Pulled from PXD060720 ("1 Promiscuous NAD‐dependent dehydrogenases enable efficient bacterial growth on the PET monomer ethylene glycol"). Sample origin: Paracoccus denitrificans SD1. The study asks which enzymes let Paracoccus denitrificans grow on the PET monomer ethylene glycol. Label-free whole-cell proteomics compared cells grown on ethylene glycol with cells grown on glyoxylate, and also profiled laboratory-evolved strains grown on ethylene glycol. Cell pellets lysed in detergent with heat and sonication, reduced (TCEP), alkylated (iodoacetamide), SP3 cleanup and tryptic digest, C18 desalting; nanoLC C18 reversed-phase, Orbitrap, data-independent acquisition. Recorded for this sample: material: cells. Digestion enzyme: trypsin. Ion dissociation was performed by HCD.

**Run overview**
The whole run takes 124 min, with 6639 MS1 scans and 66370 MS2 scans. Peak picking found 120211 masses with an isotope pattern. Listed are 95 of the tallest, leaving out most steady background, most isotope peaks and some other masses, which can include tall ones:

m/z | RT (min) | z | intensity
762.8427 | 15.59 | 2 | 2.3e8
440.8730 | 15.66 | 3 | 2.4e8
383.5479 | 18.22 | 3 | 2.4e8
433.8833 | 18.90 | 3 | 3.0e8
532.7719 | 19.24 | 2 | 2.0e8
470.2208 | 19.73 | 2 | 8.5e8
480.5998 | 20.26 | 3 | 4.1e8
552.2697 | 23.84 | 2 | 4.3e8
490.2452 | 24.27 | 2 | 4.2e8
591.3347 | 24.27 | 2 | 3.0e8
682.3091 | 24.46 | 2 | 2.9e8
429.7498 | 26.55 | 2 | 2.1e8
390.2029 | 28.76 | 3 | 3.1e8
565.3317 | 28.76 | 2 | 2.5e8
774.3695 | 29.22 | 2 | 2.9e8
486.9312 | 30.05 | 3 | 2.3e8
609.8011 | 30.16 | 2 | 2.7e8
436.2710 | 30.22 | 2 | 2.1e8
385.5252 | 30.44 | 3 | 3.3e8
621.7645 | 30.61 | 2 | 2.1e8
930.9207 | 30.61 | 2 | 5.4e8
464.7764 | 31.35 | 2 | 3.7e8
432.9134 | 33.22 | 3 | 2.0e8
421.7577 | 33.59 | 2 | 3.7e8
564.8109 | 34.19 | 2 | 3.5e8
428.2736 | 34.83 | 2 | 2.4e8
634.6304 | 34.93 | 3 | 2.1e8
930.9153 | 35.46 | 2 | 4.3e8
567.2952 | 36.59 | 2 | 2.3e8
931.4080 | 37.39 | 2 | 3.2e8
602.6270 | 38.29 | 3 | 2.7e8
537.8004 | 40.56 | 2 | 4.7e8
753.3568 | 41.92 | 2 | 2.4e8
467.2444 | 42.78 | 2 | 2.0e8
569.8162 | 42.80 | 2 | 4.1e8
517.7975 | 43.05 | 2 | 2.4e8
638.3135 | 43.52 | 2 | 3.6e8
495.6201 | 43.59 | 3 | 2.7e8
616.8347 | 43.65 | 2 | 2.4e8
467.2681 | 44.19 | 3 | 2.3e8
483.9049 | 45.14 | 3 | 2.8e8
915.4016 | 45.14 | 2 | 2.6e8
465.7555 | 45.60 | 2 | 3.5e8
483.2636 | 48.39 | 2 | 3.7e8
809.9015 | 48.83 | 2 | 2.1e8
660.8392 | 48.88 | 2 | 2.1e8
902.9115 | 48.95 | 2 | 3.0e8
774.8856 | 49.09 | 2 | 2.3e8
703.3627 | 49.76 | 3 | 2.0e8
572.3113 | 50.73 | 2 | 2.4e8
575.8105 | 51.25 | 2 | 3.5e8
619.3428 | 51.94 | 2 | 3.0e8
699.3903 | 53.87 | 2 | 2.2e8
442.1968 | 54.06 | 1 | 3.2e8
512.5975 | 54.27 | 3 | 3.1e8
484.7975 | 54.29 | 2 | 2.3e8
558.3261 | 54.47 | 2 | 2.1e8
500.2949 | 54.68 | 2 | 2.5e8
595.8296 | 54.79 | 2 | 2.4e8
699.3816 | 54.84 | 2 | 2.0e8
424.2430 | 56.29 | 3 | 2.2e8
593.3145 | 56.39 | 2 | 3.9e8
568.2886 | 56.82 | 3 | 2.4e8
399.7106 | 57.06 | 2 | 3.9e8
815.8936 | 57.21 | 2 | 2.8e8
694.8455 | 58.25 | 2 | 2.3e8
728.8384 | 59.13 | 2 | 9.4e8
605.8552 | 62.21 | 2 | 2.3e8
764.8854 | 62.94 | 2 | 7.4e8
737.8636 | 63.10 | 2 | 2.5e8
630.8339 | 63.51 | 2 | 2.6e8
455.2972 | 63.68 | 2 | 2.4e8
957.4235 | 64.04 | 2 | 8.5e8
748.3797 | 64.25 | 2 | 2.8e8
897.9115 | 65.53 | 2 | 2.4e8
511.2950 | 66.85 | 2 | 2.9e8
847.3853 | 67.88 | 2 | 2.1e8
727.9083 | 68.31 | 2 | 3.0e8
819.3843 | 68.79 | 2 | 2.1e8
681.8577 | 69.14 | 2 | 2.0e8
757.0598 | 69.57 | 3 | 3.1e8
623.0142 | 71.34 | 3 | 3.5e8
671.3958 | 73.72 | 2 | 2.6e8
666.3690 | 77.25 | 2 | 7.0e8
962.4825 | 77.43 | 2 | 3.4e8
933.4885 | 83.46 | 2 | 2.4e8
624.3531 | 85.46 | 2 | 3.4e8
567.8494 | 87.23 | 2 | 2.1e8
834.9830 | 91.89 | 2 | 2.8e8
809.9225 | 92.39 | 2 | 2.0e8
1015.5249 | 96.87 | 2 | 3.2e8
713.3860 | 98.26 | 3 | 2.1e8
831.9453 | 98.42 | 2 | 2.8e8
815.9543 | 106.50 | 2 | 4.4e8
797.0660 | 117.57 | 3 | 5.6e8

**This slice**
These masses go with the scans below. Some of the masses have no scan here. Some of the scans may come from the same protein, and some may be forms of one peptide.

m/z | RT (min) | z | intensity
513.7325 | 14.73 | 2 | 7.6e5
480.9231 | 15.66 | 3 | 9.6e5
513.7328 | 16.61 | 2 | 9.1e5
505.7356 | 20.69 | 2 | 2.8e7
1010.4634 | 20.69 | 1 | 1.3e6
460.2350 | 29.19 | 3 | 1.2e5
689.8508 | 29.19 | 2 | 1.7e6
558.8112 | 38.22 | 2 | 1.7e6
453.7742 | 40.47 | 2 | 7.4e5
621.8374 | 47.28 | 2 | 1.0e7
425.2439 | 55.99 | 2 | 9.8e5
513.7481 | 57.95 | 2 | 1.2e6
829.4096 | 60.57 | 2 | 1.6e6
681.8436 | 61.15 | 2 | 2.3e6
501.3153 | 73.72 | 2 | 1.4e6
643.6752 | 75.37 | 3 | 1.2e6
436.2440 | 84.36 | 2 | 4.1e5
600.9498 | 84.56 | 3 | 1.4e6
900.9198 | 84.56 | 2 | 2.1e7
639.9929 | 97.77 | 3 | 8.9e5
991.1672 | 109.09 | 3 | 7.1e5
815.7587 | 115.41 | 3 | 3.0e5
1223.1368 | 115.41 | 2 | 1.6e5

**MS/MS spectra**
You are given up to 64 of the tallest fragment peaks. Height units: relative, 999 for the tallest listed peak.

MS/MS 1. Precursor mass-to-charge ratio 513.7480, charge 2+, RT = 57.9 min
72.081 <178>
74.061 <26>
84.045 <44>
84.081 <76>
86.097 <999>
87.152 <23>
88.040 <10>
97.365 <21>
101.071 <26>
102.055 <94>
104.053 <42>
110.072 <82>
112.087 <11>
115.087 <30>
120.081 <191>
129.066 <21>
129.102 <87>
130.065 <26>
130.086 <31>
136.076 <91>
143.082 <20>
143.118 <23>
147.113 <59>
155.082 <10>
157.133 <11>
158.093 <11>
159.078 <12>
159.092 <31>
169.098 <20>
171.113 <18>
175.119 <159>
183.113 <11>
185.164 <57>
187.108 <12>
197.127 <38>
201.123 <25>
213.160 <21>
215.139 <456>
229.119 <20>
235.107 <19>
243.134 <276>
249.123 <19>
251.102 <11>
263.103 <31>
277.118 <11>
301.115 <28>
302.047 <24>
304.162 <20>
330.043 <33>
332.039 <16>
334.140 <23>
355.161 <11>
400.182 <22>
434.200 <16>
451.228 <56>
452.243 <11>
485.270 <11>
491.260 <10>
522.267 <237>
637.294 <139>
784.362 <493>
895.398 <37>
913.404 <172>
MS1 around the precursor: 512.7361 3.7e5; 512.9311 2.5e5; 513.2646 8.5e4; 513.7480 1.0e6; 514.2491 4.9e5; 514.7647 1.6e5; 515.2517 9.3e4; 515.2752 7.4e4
Annotated peaks:
- 175.119: y1 +R
- 304.162: y2 +E
- 451.228: y3 +F
- 522.267: y4 +A
- 637.294: y5 +D
- 784.362: y6 +F
- 913.404: y7 +E
- 243.134: b2 +LE
- 158.093: y1-NH3
- 434.200: y3-NH3
- 895.398: y7-H2O
- 215.139: a2
- 235.107: internal-FD-CO
- 249.123: internal-EF-CO
- 263.103: internal-FD
- 277.118: internal-EF
- 334.140: internal-FDA
- 84.045: imm E-H2O
- 86.097: imm L/I
- 88.040: imm D
- 102.055: imm E
- 112.087: imm R-NH3
- 120.081: imm F
First choice: LEFDAFER (very high, 99%)
From: AAA ATPase (Pden_3625, A1B848)

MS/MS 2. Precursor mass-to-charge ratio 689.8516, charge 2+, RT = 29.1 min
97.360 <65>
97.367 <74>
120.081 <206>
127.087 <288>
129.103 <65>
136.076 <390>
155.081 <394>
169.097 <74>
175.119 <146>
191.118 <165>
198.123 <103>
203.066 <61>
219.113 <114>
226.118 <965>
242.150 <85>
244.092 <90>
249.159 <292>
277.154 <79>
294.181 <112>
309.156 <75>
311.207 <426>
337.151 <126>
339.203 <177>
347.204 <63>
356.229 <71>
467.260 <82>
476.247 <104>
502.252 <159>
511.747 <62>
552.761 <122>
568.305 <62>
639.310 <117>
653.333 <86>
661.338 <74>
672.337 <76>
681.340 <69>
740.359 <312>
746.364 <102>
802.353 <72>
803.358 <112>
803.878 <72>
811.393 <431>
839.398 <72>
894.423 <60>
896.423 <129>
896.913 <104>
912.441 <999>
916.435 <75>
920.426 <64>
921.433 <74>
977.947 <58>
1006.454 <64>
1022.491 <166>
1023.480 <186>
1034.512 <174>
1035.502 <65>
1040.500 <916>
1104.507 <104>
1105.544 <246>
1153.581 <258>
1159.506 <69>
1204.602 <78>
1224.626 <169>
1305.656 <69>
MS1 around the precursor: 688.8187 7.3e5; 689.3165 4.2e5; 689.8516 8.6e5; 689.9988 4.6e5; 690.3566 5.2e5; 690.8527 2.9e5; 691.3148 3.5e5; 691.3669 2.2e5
Annotated peaks:
- 175.119: y1 +R
- 347.204: y3 +TA
- 476.247: y4 +E
- 639.310: y5 +Y
- 740.359: y6 +T
- 811.393: y7 +A
- 912.441: y8 +T
- 1040.500: y9 +Q
- 1153.581: y10 +L
- 1224.626: y11 +A
- 661.338: y12^2 +P
- 155.081: b2 +GP
- 226.118: b3 +A
- 339.203: b4 +L
- 467.260: b5 +Q
- 568.305: b6 +T
- 894.423: y8-H2O
- 1022.491: y9-H2O
- 1023.480: y9-NH3
- 511.747: y9-H2O^2
- 127.087: a2
- 198.123: a3
- 311.207: a4
- 681.340: precursor-NH3^2
- 169.097: internal-PA
- 242.150: internal-LQ
- 136.076: imm Y
First choice: GPALQTATYETAR (very high, 99%)
From: Initiator RepB protein (Pden_5034, A1BC50)

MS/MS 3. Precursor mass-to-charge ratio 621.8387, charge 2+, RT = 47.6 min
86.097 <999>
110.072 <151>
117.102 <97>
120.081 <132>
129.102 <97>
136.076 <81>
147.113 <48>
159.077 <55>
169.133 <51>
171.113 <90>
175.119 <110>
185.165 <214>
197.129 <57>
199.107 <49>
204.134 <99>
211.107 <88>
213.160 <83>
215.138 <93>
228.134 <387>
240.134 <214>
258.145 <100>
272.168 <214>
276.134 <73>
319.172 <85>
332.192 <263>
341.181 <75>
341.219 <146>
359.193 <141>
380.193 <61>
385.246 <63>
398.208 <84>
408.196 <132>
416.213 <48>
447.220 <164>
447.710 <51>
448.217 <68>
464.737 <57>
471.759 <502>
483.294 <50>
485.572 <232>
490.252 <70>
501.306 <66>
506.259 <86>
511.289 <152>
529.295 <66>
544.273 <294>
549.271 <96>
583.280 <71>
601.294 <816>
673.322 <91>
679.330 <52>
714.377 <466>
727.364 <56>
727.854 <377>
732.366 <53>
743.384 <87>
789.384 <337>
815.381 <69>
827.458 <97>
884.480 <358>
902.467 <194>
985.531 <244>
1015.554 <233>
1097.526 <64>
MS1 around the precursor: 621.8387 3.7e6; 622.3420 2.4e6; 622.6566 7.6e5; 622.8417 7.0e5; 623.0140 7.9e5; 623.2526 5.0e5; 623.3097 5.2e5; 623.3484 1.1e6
Annotated peaks:
- 175.119: y1 +R
- 319.172: y3 +SG
- 448.217: y4 +E
- 732.366: y7 +GNL
- 789.384: y8 +G
- 902.467: y9 +L
- 1015.554: y10 +L
- 228.134: b2 +VQ
- 341.219: b3 +L
- 544.273: y5-NH3
- 211.107: b2-NH3
- 86.097: imm L/I
First choice: VQLLGGNLESGR (high, 90%)
From: Initiator RepB protein (Pden_5034, A1BC50)

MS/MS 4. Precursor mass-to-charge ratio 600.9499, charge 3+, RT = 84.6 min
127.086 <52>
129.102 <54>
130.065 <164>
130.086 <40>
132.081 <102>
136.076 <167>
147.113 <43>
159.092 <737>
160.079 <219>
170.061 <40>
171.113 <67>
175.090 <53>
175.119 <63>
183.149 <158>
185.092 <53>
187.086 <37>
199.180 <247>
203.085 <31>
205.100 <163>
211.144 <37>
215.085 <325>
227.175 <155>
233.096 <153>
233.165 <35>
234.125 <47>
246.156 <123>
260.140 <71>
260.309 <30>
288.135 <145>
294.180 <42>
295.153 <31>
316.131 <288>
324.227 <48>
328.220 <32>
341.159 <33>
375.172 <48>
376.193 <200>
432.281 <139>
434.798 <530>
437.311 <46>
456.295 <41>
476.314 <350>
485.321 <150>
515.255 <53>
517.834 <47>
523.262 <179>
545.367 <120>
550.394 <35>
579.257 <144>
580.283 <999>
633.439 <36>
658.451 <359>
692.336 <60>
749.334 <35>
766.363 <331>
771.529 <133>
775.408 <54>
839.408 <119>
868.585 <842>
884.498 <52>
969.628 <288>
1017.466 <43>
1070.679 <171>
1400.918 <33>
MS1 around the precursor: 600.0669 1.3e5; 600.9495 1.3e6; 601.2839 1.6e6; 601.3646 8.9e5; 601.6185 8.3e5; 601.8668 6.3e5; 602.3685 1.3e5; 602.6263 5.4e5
Annotated peaks:
- 175.119: y1 +R
- 376.193: y3 +SN
- 523.262: y4 +F
- 580.283: y5 +G
- 766.363: y6 +W
- 227.175: b2 +IL
- 328.220: b3 +T
- 749.334: y6-NH3
- 375.172: y6-NH3^2
- 1017.466: b8-H2O
- 199.180: a2
- 136.076: imm Y
- 159.092: imm W
First choice: ILTWYDNEWGFSNR (very high, 99%)
From: Glyceraldehyde-3-phosphate dehydrogenase (Pden_4465, A1BAI5)
Looks chimeric with: MTTPILLLTAK/2 at m/z 601.36, with y1 147.113, b2 233.096, y4 432.281, y5 545.367, y6 658.451, y7 771.529, y8 868.585, y9 969.628, y10 1070.679

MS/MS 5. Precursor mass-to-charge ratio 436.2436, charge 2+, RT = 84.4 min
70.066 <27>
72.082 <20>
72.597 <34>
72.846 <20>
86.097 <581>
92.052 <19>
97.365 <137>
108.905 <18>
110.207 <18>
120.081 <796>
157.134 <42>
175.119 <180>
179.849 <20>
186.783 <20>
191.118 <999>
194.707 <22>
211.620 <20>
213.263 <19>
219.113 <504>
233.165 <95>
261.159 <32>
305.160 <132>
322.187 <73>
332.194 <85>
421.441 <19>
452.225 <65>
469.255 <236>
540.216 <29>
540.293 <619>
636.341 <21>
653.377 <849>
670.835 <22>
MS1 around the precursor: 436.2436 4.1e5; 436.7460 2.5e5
Annotated peaks:
- 175.119: y1 +R
- 322.187: y2 +F
- 469.255: y3 +F
- 540.293: y4 +A
- 653.377: y5 +L
- 219.113: b2 +AF
- 332.194: b3 +L
- 305.160: y2-NH3
- 452.225: y3-NH3
- 191.118: a2
- 233.165: internal-FL-CO
- 261.159: internal-FL
- 86.097: imm L/I
- 120.081: imm F
First choice: AFLAFFR (very high, 99%)
From: Initiator RepB protein (Pden_5034, A1BC50)

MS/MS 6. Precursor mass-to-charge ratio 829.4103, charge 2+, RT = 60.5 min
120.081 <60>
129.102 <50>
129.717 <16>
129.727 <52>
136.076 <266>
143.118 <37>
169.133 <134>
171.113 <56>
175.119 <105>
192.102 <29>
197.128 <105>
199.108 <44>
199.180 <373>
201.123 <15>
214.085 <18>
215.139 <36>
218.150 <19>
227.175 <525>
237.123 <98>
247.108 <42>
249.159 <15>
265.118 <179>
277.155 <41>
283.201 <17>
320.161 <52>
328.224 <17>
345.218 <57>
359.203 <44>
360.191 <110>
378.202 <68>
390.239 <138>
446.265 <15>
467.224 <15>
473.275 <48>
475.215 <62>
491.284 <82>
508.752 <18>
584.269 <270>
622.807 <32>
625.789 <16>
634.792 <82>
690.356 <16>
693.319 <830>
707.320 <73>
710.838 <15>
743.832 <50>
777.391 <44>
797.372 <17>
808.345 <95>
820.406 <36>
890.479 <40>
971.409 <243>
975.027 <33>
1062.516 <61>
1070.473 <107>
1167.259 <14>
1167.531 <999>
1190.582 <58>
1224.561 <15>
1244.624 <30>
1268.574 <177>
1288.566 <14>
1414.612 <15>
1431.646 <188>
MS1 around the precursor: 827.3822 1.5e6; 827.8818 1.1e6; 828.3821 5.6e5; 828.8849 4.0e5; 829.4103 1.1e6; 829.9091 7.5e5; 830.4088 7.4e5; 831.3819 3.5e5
Annotated peaks:
- 175.119: y1 +R
- 467.224: y3 +YE
- 693.319: y5 +PE
- 808.345: y6 +D
- 971.409: y7 +Y
- 1070.473: y8 +V
- 1167.531: y9 +P
- 584.269: y9^2
- 1268.574: y10 +T
- 634.792: y10^2
- 1431.646: y11 +Y
- 227.175: b2 +IL
- 390.239: b3 +Y
- 491.284: b4 +T
- 625.789: y10-H2O^2
- 1414.612: y11-NH3
- 707.320: y11-H2O^2
- 473.275: b4-H2O
- 199.180: a2
- 820.406: precursor-H2O^2
- 169.133: internal-PV-CO
- 171.113: internal-TP-CO
- 197.128: internal-PV
- 199.108: internal-TP
- 237.123: internal-YT-CO
- 247.108: internal-YT-H2O
- 249.159: internal-LY-CO
- 265.118: internal-YT
- 277.155: internal-LY
- 360.191: internal-PVY
- 378.202: internal-LYT
- 475.215: internal-PVYD
- 136.076: imm Y
First choice: ILYTPVYDPEYER (very high, 99%)
From: AAA ATPase (Pden_3625, A1B848)

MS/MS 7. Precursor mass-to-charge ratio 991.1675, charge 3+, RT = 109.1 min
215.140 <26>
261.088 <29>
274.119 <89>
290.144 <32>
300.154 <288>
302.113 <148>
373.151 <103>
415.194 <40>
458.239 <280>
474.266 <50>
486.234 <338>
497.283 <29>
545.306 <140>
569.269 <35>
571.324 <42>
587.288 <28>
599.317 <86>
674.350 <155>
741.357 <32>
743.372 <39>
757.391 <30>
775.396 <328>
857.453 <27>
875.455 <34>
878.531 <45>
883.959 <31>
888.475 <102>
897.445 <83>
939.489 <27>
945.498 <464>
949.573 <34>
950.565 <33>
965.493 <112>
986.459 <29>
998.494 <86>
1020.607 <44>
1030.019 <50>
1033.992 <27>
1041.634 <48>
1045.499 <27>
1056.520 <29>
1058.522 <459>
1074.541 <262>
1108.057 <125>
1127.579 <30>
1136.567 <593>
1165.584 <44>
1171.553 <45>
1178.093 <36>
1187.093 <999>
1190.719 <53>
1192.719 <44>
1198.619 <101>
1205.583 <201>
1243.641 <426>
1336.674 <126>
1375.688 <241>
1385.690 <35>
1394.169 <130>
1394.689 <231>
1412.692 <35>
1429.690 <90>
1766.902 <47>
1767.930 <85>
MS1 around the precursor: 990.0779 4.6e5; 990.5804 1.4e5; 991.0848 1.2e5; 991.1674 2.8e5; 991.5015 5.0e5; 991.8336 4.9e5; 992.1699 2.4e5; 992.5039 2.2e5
Annotated peaks:
- 290.144: y2 +DR
- 474.266: y4 +AL
- 545.306: y5 +A
- 674.350: y6 +E
- 775.396: y7 +T
- 888.475: y8 +L
- 945.498: y9 +G
- 1074.541: y10 +E
- 1205.583: y11 +M
- 1375.688: y13 +GL
- 965.493: y18^2
- 1030.019: y19^2 +E
- 1058.522: y20^2 +G
- 1108.057: y21^2 +V
- 1136.567: y22^2 +G
- 1187.093: y23^2 +T
- 1243.641: y24^2 +L
- 1336.674: y25^2 +W
- 1394.169: y26^2 +D
- 1429.690: y27^2 +A
- 300.154: b3 +IAD
- 486.234: b4 +W
- 599.317: b5 +L
- 757.391: b7 +TG
- 1198.619: b11
- 1766.902: b17
- 883.959: b17^2
- 1056.520: y10-H2O
- 1127.579: y22-H2O^2
- 1178.093: y23-H2O^2
- 1385.690: y26-NH3^2
- 875.455: b17-NH3^2
- 1033.992: b20-NH3^2
- 458.239: a4
- 571.324: a5
- 215.140: internal-LT
- 261.088: internal-ME
- 274.119: internal-DW-CO
- 302.113: internal-DW
- 373.151: internal-ADW
- 415.194: internal-DWL
First choice: IADWLTGVGERPSVDGLMEGLTEAALDR (very high, 99%)
From: AAA ATPase (Pden_3625, A1B848)

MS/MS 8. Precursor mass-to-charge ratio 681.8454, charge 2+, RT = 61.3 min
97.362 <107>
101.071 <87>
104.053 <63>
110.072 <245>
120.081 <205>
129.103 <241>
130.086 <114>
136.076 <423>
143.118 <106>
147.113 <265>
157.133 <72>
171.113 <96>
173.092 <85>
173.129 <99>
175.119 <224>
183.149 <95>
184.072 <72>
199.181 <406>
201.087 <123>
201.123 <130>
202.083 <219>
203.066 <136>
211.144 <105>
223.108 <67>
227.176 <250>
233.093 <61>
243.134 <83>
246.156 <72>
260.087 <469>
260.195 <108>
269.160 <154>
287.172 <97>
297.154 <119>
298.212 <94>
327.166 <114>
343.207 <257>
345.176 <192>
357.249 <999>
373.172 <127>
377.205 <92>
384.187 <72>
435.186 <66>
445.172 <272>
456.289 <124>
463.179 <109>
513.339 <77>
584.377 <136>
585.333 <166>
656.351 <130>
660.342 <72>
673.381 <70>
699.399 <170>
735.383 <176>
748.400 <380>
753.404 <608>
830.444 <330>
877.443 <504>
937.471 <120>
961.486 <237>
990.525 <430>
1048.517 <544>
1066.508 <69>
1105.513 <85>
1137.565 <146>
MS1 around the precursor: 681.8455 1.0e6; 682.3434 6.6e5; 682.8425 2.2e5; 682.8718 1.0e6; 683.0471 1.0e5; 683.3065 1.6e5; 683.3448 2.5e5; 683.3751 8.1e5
Annotated peaks:
- 175.119: y1 +R
- 246.156: y2 +A
- 343.207: y3 +P
- 456.289: y4 +I
- 585.333: y5 +E
- 748.400: y6 +Y
- 877.443: y7 +E
- 990.525: y8 +L
- 203.066: b2 +SD
- 260.087: b3 +G
- 373.172: b4 +L
- 345.176: a4
- 136.076: imm Y
First choice: SDGLLEYEIPAR (very high, 99%)
From: Initiator RepB protein (Pden_5034, A1BC50)

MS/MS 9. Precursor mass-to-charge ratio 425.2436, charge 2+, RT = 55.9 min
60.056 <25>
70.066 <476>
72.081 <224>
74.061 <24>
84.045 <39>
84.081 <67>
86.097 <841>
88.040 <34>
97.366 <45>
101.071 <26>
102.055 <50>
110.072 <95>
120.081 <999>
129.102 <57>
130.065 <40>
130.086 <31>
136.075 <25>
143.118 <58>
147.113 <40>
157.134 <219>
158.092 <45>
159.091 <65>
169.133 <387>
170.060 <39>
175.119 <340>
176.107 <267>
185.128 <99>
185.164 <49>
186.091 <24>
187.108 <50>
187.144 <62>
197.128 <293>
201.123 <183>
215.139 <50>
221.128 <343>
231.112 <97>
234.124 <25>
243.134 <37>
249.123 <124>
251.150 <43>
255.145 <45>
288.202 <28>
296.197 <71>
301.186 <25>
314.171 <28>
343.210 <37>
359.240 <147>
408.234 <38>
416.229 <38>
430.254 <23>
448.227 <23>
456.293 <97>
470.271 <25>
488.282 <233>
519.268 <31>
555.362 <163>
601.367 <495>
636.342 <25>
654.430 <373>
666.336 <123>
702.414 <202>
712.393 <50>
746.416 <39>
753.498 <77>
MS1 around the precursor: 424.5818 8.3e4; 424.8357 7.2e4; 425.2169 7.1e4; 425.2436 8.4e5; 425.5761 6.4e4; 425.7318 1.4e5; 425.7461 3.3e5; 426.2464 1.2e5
Annotated peaks:
- 175.119: y1 +R
- 288.202: y2 +L
- 359.240: y3 +A
- 488.282: y4 +E
- 601.367: y5 +L
- 301.186: y5^2
- 702.414: y6 +T
- 249.123: b2 +FT
- 158.092: y1-NH3
- 470.271: y4-H2O
- 231.112: b2-H2O
- 221.128: a2
- 157.134: internal-AL-CO
- 185.128: internal-AL
- 187.144: internal-TL-CO
- 197.128: internal-TL-H2O
- 215.139: internal-TL
- 243.134: internal-LE
- 314.171: internal-LEA
- 74.061: imm T
- 84.045: imm E-H2O
- 86.097: imm L/I
- 102.055: imm E
- 120.081: imm F
First choice: FTLEALR (very high, 99%)
From: Initiator RepB protein (Pden_5034, A1BC50)

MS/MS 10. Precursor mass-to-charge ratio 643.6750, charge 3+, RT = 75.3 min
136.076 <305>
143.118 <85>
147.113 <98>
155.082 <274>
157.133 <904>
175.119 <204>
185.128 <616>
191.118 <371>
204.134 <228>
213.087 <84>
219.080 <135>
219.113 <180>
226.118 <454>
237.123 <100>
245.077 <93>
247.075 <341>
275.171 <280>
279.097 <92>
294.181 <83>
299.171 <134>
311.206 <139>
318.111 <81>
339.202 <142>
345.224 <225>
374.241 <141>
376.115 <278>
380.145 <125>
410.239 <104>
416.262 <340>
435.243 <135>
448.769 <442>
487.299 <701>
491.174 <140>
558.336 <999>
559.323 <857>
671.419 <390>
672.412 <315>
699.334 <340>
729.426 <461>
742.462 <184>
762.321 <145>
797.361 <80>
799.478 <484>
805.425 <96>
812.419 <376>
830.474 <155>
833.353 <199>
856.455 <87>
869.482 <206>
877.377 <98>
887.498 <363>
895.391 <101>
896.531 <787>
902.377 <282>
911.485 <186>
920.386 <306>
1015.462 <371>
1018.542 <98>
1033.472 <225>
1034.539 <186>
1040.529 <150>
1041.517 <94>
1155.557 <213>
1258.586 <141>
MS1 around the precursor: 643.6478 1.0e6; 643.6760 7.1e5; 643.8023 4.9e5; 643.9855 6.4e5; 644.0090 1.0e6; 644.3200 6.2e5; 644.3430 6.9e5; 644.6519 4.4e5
Annotated peaks:
- 175.119: y1 +R
- 345.224: y3 +GL
- 416.262: y4 +A
- 487.299: y5 +A
- 558.336: y6 +A
- 671.419: y7 +L
- 742.462: y8 +A
- 799.478: y9 +G
- 896.531: y10 +P
- 448.769: y10^2
- 219.113: b2 +AF
- 762.321: b6
- 833.353: b7 +A
- 920.386: b8 +S
- 1033.472: b9 +I
- 1258.586: b12 +PGA
- 902.377: b8-H2O
- 1015.462: b9-H2O
- 191.118: a2
- 155.082: internal-PG
- 157.133: internal-AL-CO
- 185.128: internal-AL
- 226.118: internal-PGA
- 279.097: internal-YD
- 339.202: internal-IPGA
- 410.239: internal-PGALA
- 136.076: imm Y
First choice: AFYDQHASIPGALAAAGLR (high, 90%)
From: AAA ATPase (Pden_3625, A1B848)
Looks chimeric with: MDEVIFEEFK/2 at m/z 643.80, with y1 147.113, b2 247.075, y2 294.181, b3 376.115, y5 699.334, y6 812.419, y7 911.485, y8 1040.529, y9 1155.557

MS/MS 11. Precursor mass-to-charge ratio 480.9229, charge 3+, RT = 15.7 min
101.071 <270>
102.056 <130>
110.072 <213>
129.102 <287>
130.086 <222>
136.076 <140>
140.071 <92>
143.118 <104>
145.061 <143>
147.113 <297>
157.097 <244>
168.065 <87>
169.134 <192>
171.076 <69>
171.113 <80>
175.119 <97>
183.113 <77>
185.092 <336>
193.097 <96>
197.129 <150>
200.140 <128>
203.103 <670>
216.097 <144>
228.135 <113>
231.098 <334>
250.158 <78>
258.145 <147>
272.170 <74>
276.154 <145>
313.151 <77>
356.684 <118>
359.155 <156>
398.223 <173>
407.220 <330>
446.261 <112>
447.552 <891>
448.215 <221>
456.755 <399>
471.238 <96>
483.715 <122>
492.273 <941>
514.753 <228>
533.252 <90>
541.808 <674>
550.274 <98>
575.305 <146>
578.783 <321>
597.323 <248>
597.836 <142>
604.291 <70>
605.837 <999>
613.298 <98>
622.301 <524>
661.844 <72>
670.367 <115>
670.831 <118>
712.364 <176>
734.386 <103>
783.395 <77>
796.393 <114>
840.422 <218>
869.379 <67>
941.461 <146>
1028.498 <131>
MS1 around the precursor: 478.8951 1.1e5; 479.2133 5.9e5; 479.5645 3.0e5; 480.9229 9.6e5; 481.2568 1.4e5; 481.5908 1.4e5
Annotated peaks:
- 175.119: y1 +R
- 272.170: y2 +P
- 250.158: y4^2 +AR
- 407.220: y7^2 +GQE
- 456.755: y8^2 +V
- 492.273: y9^2 +A
- 541.808: y10^2 +V
- 605.837: y11^2 +Q
- 231.098: b2 +TE
- 359.155: b3 +Q
- 597.323: y11-NH3^2
- 661.844: y12-NH3^2
- 203.103: a2
- 228.135: internal-AVG
- 101.071: imm Q
- 102.056: imm E
First choice: TEQVAVGQEARPR (very high, 99%)
From: Initiator RepB protein (Pden_5034, A1BC50)

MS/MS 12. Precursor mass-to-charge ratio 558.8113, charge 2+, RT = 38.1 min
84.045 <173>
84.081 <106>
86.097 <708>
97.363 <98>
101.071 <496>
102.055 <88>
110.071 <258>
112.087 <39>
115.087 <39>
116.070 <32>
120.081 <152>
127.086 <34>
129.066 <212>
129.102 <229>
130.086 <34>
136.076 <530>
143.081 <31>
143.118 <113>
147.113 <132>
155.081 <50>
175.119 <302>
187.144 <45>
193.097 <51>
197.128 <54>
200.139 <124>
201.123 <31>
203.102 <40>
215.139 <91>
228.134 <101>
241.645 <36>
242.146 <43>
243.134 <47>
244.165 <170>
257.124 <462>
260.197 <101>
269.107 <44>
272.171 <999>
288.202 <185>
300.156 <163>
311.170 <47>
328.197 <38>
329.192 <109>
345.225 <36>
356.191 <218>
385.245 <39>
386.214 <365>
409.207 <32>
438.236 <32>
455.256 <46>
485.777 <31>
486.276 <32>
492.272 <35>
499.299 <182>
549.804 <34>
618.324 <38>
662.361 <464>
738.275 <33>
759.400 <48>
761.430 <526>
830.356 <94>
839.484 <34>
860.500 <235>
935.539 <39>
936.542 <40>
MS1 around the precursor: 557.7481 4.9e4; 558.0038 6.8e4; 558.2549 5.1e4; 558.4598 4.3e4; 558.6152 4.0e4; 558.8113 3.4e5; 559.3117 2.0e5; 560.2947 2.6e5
Annotated peaks:
- 175.119: y1 +R
- 329.192: y3 +PG
- 386.214: y4 +G
- 499.299: y5 +L
- 662.361: y6 +Y
- 761.430: y7 +V
- 860.500: y8 +V
- 129.066: b2 +GA
- 257.124: b3 +Q
- 356.191: b4 +V
- 455.256: b5 +V
- 618.324: b6 +Y
- 438.236: b5-NH3
- 101.071: a2
- 328.197: a4
- 549.804: precursor-H2O^2
- 127.086: internal-GP-CO
- 155.081: internal-GP
- 200.139: internal-QV-CO
- 228.134: internal-QV
- 84.045: imm Q-NH3
- 86.097: imm L/I
- 112.087: imm R-NH3
- 136.076: imm Y
First choice: GAQVVYLGPGR (very high, 99%)
From: AAA ATPase (Pden_3625, A1B848)

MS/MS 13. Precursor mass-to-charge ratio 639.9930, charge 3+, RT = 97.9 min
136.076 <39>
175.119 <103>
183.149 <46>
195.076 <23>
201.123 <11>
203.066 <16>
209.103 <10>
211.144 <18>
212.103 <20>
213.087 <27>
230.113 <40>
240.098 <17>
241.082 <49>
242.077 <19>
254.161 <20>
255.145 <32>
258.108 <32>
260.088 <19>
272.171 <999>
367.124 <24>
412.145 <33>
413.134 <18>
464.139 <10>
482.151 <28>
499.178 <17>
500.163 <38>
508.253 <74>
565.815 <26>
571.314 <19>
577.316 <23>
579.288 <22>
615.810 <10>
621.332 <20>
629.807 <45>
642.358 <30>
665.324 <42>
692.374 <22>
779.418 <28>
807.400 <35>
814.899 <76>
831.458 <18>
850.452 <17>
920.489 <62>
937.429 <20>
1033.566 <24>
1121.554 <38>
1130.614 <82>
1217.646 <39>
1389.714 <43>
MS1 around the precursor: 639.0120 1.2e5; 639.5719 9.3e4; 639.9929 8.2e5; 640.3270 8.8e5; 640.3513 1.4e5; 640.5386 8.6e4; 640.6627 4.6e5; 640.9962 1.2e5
Annotated peaks:
- 175.119: y1 +R
- 272.171: y2 +P
- 571.314: y5 +LAD
- 642.358: y6 +A
- 779.418: y7 +H
- 850.452: y8 +A
- 258.108: b2 +QE
- 254.161: y2-H2O
- 255.145: y2-NH3
- 240.098: b2-H2O
- 241.082: b2-NH3
- 412.145: b4-H2O
- 413.134: b4-NH3
- 499.178: b5-H2O
- 500.163: b5-NH3
- 937.429: b9-H2O
- 1121.554: b11-H2O
- 629.807: b12-H2O^2
- 665.324: b13-H2O^2
- 814.899: b16-H2O^2
- 230.113: a2
- 183.149: internal-PI-CO
- 203.066: internal-DS
- 209.103: internal-AH
- 211.144: internal-PI
- 213.087: internal-DP
- 242.077: internal-GDS-H2O
- 260.088: internal-GDS
First choice: QEGDSPILDLAHALADPR (high, 90%)
From: AAA ATPase (Pden_3625, A1B848)

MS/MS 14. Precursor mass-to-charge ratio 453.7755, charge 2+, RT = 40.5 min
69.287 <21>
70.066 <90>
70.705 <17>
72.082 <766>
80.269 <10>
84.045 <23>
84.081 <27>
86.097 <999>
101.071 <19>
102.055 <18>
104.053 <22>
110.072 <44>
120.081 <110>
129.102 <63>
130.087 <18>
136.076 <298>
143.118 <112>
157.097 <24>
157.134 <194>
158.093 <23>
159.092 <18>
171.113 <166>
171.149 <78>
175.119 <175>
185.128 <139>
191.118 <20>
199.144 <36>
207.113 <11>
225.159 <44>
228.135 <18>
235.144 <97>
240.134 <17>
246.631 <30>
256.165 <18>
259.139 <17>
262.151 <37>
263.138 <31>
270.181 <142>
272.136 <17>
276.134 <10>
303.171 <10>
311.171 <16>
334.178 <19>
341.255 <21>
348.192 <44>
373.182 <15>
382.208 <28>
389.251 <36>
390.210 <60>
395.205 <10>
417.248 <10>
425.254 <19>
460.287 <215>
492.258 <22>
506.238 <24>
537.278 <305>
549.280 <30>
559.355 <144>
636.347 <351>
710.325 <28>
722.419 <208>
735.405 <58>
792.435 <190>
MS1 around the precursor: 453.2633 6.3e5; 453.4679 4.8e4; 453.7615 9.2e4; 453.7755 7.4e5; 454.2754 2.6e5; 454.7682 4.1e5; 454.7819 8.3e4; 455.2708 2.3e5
Annotated peaks:
- 175.119: y1 +R
- 389.251: y3 +IT
- 460.287: y4 +A
- 559.355: y5 +V
- 722.419: y6 +Y
- 185.128: b2 +LA
- 348.192: b3 +Y
- 158.093: y1-NH3
- 259.139: y2-NH3
- 157.134: a2
- 143.118: internal-VA-CO
- 171.113: internal-VA
- 235.144: internal-YV-CO
- 263.138: internal-YV
- 334.178: internal-AYV
- 72.082: imm V
- 86.097: imm L/I
- 136.076: imm Y
First choice: LAYVAITR (very high, 99%)
From: AAA ATPase (Pden_3625, A1B848)

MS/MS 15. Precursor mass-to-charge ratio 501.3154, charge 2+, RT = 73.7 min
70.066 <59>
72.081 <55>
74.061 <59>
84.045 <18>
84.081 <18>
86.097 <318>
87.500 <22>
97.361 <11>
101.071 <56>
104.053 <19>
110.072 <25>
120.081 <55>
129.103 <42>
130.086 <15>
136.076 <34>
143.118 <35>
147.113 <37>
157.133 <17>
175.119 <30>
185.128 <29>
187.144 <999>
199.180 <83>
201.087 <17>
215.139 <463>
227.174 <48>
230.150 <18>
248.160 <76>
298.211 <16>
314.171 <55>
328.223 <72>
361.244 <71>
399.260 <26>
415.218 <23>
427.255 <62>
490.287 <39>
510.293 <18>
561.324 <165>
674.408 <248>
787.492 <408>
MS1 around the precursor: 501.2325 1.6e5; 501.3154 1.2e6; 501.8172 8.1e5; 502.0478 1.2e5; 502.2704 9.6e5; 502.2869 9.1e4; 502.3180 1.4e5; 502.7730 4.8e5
Annotated peaks:
- 147.113: y1 +K
- 248.160: y2 +T
- 361.244: y3 +L
- 490.287: y4 +E
- 561.324: y5 +A
- 674.408: y6 +L
- 787.492: y7 +L
- 215.139: b2 +TL
- 328.223: b3 +L
- 129.103: y1-H2O
- 130.086: y1-NH3
- 230.150: y2-H2O
- 74.061: a1
- 187.144: a2
- 157.133: internal-LA-CO
- 185.128: internal-LA
- 199.180: internal-LL-CO
- 201.087: internal-AE
- 227.174: internal-LL
- 298.211: internal-LLA
- 314.171: internal-LAE
- 415.218: internal-AELT
- 427.255: internal-LLAE
- 84.045: imm E-H2O
- 84.081: imm K-NH3
- 86.097: imm L/I
First choice: TLLLAELTK (very high, 99%)
From: AAA ATPase (Pden_3625, A1B848)

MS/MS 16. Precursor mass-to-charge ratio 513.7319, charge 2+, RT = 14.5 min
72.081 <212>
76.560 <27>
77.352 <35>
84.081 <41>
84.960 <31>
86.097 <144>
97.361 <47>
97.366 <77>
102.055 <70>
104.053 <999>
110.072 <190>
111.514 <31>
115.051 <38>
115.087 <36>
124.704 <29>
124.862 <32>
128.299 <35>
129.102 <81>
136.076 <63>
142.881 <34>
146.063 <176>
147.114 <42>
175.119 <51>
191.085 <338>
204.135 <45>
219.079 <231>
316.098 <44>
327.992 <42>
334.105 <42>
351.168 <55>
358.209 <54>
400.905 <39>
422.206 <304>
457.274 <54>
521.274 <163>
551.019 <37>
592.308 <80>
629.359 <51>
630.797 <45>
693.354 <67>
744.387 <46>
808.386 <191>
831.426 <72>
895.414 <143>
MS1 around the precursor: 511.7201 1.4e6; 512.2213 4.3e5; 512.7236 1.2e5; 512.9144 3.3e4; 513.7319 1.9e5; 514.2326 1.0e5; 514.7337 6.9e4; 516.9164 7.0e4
Annotated peaks:
- 147.114: y1 +K
- 204.135: y2 +G
- 351.168: y3 +M[+15.9949]
- 422.206: y4 +A
- 521.274: y5 +V
- 592.308: y6 +A
- 693.354: y7 +T
- 808.386: y8 +D
- 895.414: y9 +S
- 219.079: b2 +MS
- 334.105: b3 +D
- 129.102: y1-H2O
- 358.209: y4-CH4SO
- 457.274: y5-CH4SO
- 629.359: y7-CH4SO
- 744.387: y8-CH4SO
- 316.098: b3-H2O
- 191.085: a2
- 72.081: imm V
- 84.081: imm K-NH3
- 104.053: imm M
First choice: MSDTAVAM[+15.9949]GK (very high, 99%)
From: Glyceraldehyde-3-phosphate dehydrogenase (Pden_4465, A1BAI5)

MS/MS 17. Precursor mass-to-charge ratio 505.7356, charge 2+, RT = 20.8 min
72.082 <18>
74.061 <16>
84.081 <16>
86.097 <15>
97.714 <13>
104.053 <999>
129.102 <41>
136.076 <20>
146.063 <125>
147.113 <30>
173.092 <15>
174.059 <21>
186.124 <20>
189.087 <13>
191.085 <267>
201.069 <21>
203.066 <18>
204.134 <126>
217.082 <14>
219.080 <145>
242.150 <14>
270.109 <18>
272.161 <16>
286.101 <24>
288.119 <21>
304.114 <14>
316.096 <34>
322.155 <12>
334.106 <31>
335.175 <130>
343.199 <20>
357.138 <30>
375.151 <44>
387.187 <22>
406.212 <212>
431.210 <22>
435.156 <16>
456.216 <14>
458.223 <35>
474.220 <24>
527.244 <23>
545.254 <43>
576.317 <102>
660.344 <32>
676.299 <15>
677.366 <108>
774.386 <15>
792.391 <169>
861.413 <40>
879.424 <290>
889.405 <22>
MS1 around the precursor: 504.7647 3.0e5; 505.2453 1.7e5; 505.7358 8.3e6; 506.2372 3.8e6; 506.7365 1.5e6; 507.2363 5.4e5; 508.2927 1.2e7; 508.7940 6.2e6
Relative to scan 16, the neutral mass is about 15.99 Da lighter. Recurring here: that scan's b2, b3, y1 and y2. Shifted by that mass: that scan's y3 to 335.175, y4 to 406.212, y6 to 576.317, y7 to 677.366, y8 to 792.391.
Annotated peaks:
- 147.113: y1 +K
- 204.134: y2 +G
- 335.175: y3 +M
- 406.212: y4 +A
- 576.317: y6 +AV
- 677.366: y7 +T
- 792.391: y8 +D
- 879.424: y9 +S
- 219.080: b2 +MS
- 334.106: b3 +D
- 435.156: b4 +T
- 676.299: b7 +AVA
- 129.102: y1-H2O
- 186.124: y2-H2O
- 660.344: y7-NH3
- 774.386: y8-H2O
- 861.413: y9-H2O
- 431.210: y9-H2O^2
- 201.069: b2-H2O
- 316.096: b3-H2O
- 191.085: a2
- 173.092: internal-TA
- 189.087: internal-DT-CO
- 203.066: internal-SD
- 217.082: internal-DT
- 242.150: internal-AVA
- 270.109: internal-DTA-H2O
- 272.161: internal-TAV
- 286.101: internal-SDT-H2O
- 288.119: internal-DTA
- 304.114: internal-SDT
- 343.199: internal-TAVA
- 375.151: internal-SDTA
- 387.187: internal-DTAV
- 72.082: imm V
- 74.061: imm T
- 84.081: imm K-NH3
- 104.053: imm M
First choice: MSDTAVAMGK (very high, 99%)
From: Glyceraldehyde-3-phosphate dehydrogenase (Pden_4465, A1BAI5)

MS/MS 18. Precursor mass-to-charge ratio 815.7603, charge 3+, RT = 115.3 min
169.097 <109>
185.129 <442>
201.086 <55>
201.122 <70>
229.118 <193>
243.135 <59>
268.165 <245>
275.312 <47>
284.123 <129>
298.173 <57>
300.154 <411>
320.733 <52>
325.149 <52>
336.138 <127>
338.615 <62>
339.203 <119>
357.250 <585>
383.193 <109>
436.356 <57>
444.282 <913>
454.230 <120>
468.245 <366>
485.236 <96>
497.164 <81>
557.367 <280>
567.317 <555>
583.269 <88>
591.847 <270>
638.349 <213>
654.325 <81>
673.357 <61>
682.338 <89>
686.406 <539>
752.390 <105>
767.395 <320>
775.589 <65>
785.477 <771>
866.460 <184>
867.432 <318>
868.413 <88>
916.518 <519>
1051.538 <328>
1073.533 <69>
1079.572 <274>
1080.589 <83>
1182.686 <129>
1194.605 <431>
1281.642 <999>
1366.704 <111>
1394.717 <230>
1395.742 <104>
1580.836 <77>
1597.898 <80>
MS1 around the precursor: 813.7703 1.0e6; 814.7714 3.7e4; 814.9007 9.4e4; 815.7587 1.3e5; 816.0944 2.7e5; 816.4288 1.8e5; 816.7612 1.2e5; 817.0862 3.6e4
Annotated peaks:
- 357.250: y3 +PIK
- 444.282: y4 +S
- 557.367: y5 +I
- 686.406: y6 +E
- 785.477: y7 +V
- 916.518: y8 +M
- 1079.572: y9 +Y
- 1194.605: y10 +D
- 1281.642: y11 +S
- 1394.717: y12 +L
- 185.129: b2 +AI
- 300.154: b3 +D
- 468.245: b5 +PA
- 567.317: b6 +V
- 638.349: b7 +A
- 767.395: b8 +E
- 866.460: b9 +V
- 1051.538: b11 +NA
- 169.097: internal-PA
- 201.086: internal-AE
- 201.122: internal-LS
- 229.118: internal-ID
- 243.135: internal-EI
- 268.165: internal-PAV
- 284.123: internal-DPA
- 339.203: internal-PAVA
- 383.193: internal-DPAV
First choice: AIDPAVAEVNALSDYMVEISPIK (very high, 99%)
From: Initiator RepB protein (Pden_5034, A1BC50)

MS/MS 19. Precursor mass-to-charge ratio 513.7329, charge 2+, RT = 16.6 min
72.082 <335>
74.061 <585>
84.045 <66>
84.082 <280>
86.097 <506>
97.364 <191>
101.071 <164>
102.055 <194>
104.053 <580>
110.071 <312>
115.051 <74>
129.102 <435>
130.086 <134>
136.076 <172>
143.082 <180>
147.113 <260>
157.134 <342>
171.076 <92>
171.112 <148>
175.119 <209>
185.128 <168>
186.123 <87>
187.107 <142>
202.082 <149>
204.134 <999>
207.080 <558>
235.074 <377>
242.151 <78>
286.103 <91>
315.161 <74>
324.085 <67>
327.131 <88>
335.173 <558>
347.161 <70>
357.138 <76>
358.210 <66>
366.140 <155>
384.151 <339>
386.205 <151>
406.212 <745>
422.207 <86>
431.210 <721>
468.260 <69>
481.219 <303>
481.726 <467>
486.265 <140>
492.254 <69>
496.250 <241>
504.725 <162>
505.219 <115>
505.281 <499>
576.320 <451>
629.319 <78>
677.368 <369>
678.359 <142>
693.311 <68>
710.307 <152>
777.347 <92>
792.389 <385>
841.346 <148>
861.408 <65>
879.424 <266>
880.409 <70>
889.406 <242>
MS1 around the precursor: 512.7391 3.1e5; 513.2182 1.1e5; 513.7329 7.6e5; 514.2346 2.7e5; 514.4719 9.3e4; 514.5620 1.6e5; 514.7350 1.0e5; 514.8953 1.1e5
Compared with scan 17, this peptide measures about 15.99 Da heavier. The peaks in common include that scan's y1, y2, y3, y4, y6, y7, y8 and y9. Moved by the same mass: that scan's b2 to 235.074.
Annotated peaks:
- 147.113: y1 +K
- 204.134: y2 +G
- 335.173: y3 +M
- 406.212: y4 +A
- 505.281: y5 +V
- 576.320: y6 +A
- 677.368: y7 +T
- 792.389: y8 +D
- 879.424: y9 +S
- 235.074: b2 +M[+15.9949]S
- 129.102: y1-H2O
- 130.086: y1-NH3
- 186.123: y2-H2O
- 187.107: y2-NH3
- 861.408: y9-H2O
- 431.210: y9-H2O^2
- 171.076: b2-CH4SO
- 286.103: b3-CH4SO
- 207.080: a2
- 504.725: precursor-H2O^2
- 505.219: precursor-NH3^2
- 171.112: internal-AV
- 242.151: internal-AVA
- 72.082: imm V
- 74.061: imm T
- 84.082: imm K-NH3
- 104.053: imm M
First choice: M[+15.9949]SDTAVAMGK (very high, 99%)
From: Glyceraldehyde-3-phosphate dehydrogenase (Pden_4465, A1BAI5)

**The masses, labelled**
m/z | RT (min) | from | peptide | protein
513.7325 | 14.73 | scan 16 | MSDTAVAM[+15.9949]GK | Glyceraldehyde-3-phosphate dehydrogenase (A1BAI5)
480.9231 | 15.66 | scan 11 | TEQVAVGQEARPR | Initiator RepB protein (A1BC50)
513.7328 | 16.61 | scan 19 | M[+15.9949]SDTAVAMGK | Glyceraldehyde-3-phosphate dehydrogenase (A1BAI5)
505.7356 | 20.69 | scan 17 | MSDTAVAMGK | Glyceraldehyde-3-phosphate dehydrogenase (A1BAI5)
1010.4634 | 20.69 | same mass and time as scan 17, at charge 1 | MSDTAVAMGK | Glyceraldehyde-3-phosphate dehydrogenase (A1BAI5)
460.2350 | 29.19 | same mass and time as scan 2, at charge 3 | GPALQTATYETAR | Initiator RepB protein (A1BC50)
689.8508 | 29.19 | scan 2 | GPALQTATYETAR | Initiator RepB protein (A1BC50)
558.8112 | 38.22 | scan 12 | GAQVVYLGPGR | AAA ATPase (A1B848)
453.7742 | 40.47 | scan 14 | LAYVAITR | AAA ATPase (A1B848)
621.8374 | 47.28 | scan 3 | VQLLGGNLESGR | Initiator RepB protein (A1BC50)
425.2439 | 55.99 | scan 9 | FTLEALR | Initiator RepB protein (A1BC50)
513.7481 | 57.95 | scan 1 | LEFDAFER | AAA ATPase (A1B848)
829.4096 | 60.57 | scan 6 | ILYTPVYDPEYER | AAA ATPase (A1B848)
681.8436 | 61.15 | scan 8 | SDGLLEYEIPAR | Initiator RepB protein (A1BC50)
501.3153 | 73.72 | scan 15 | TLLLAELTK | AAA ATPase (A1B848)
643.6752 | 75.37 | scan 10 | AFYDQHASIPGALAAAGLR | AAA ATPase (A1B848)
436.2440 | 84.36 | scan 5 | AFLAFFR | Initiator RepB protein (A1BC50)
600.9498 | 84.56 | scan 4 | ILTWYDNEWGFSNR | Glyceraldehyde-3-phosphate dehydrogenase (A1BAI5)
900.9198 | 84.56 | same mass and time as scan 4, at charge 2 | ILTWYDNEWGFSNR | Glyceraldehyde-3-phosphate dehydrogenase (A1BAI5)
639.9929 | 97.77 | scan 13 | QEGDSPILDLAHALADPR | AAA ATPase (A1B848)
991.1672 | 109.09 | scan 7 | IADWLTGVGERPSVDGLMEGLTEAALDR | AAA ATPase (A1B848)
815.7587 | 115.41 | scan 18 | AIDPAVAEVNALSDYMVEISPIK | Initiator RepB protein (A1BC50)
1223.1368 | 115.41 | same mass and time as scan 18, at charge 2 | AIDPAVAEVNALSDYMVEISPIK | Initiator RepB protein (A1BC50)

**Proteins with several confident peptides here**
- Scans 1, 6, 7, 10, 12, 13, 14 and 15: 8 peptides of AAA ATPase (Pden_3625, A1B848). These scans cover residues 55-63, 114-154, 157-175, 253-278, 364-374 and 464-471 of its 511 residues.
- Scans 2, 3, 5, 8, 9, 11 and 18: 7 peptides of Initiator RepB protein (Pden_5034, A1BC50). These scans cover residues 102-125, 173-179, 199-221, 263-275, 283-295 and 326-332 of its 340 residues.
- Scans 4, 16, 17 and 19: 2 peptides of Glyceraldehyde-3-phosphate dehydrogenase (Pden_4465, A1BAI5). These scans cover residues 308-331 of its 333 residues.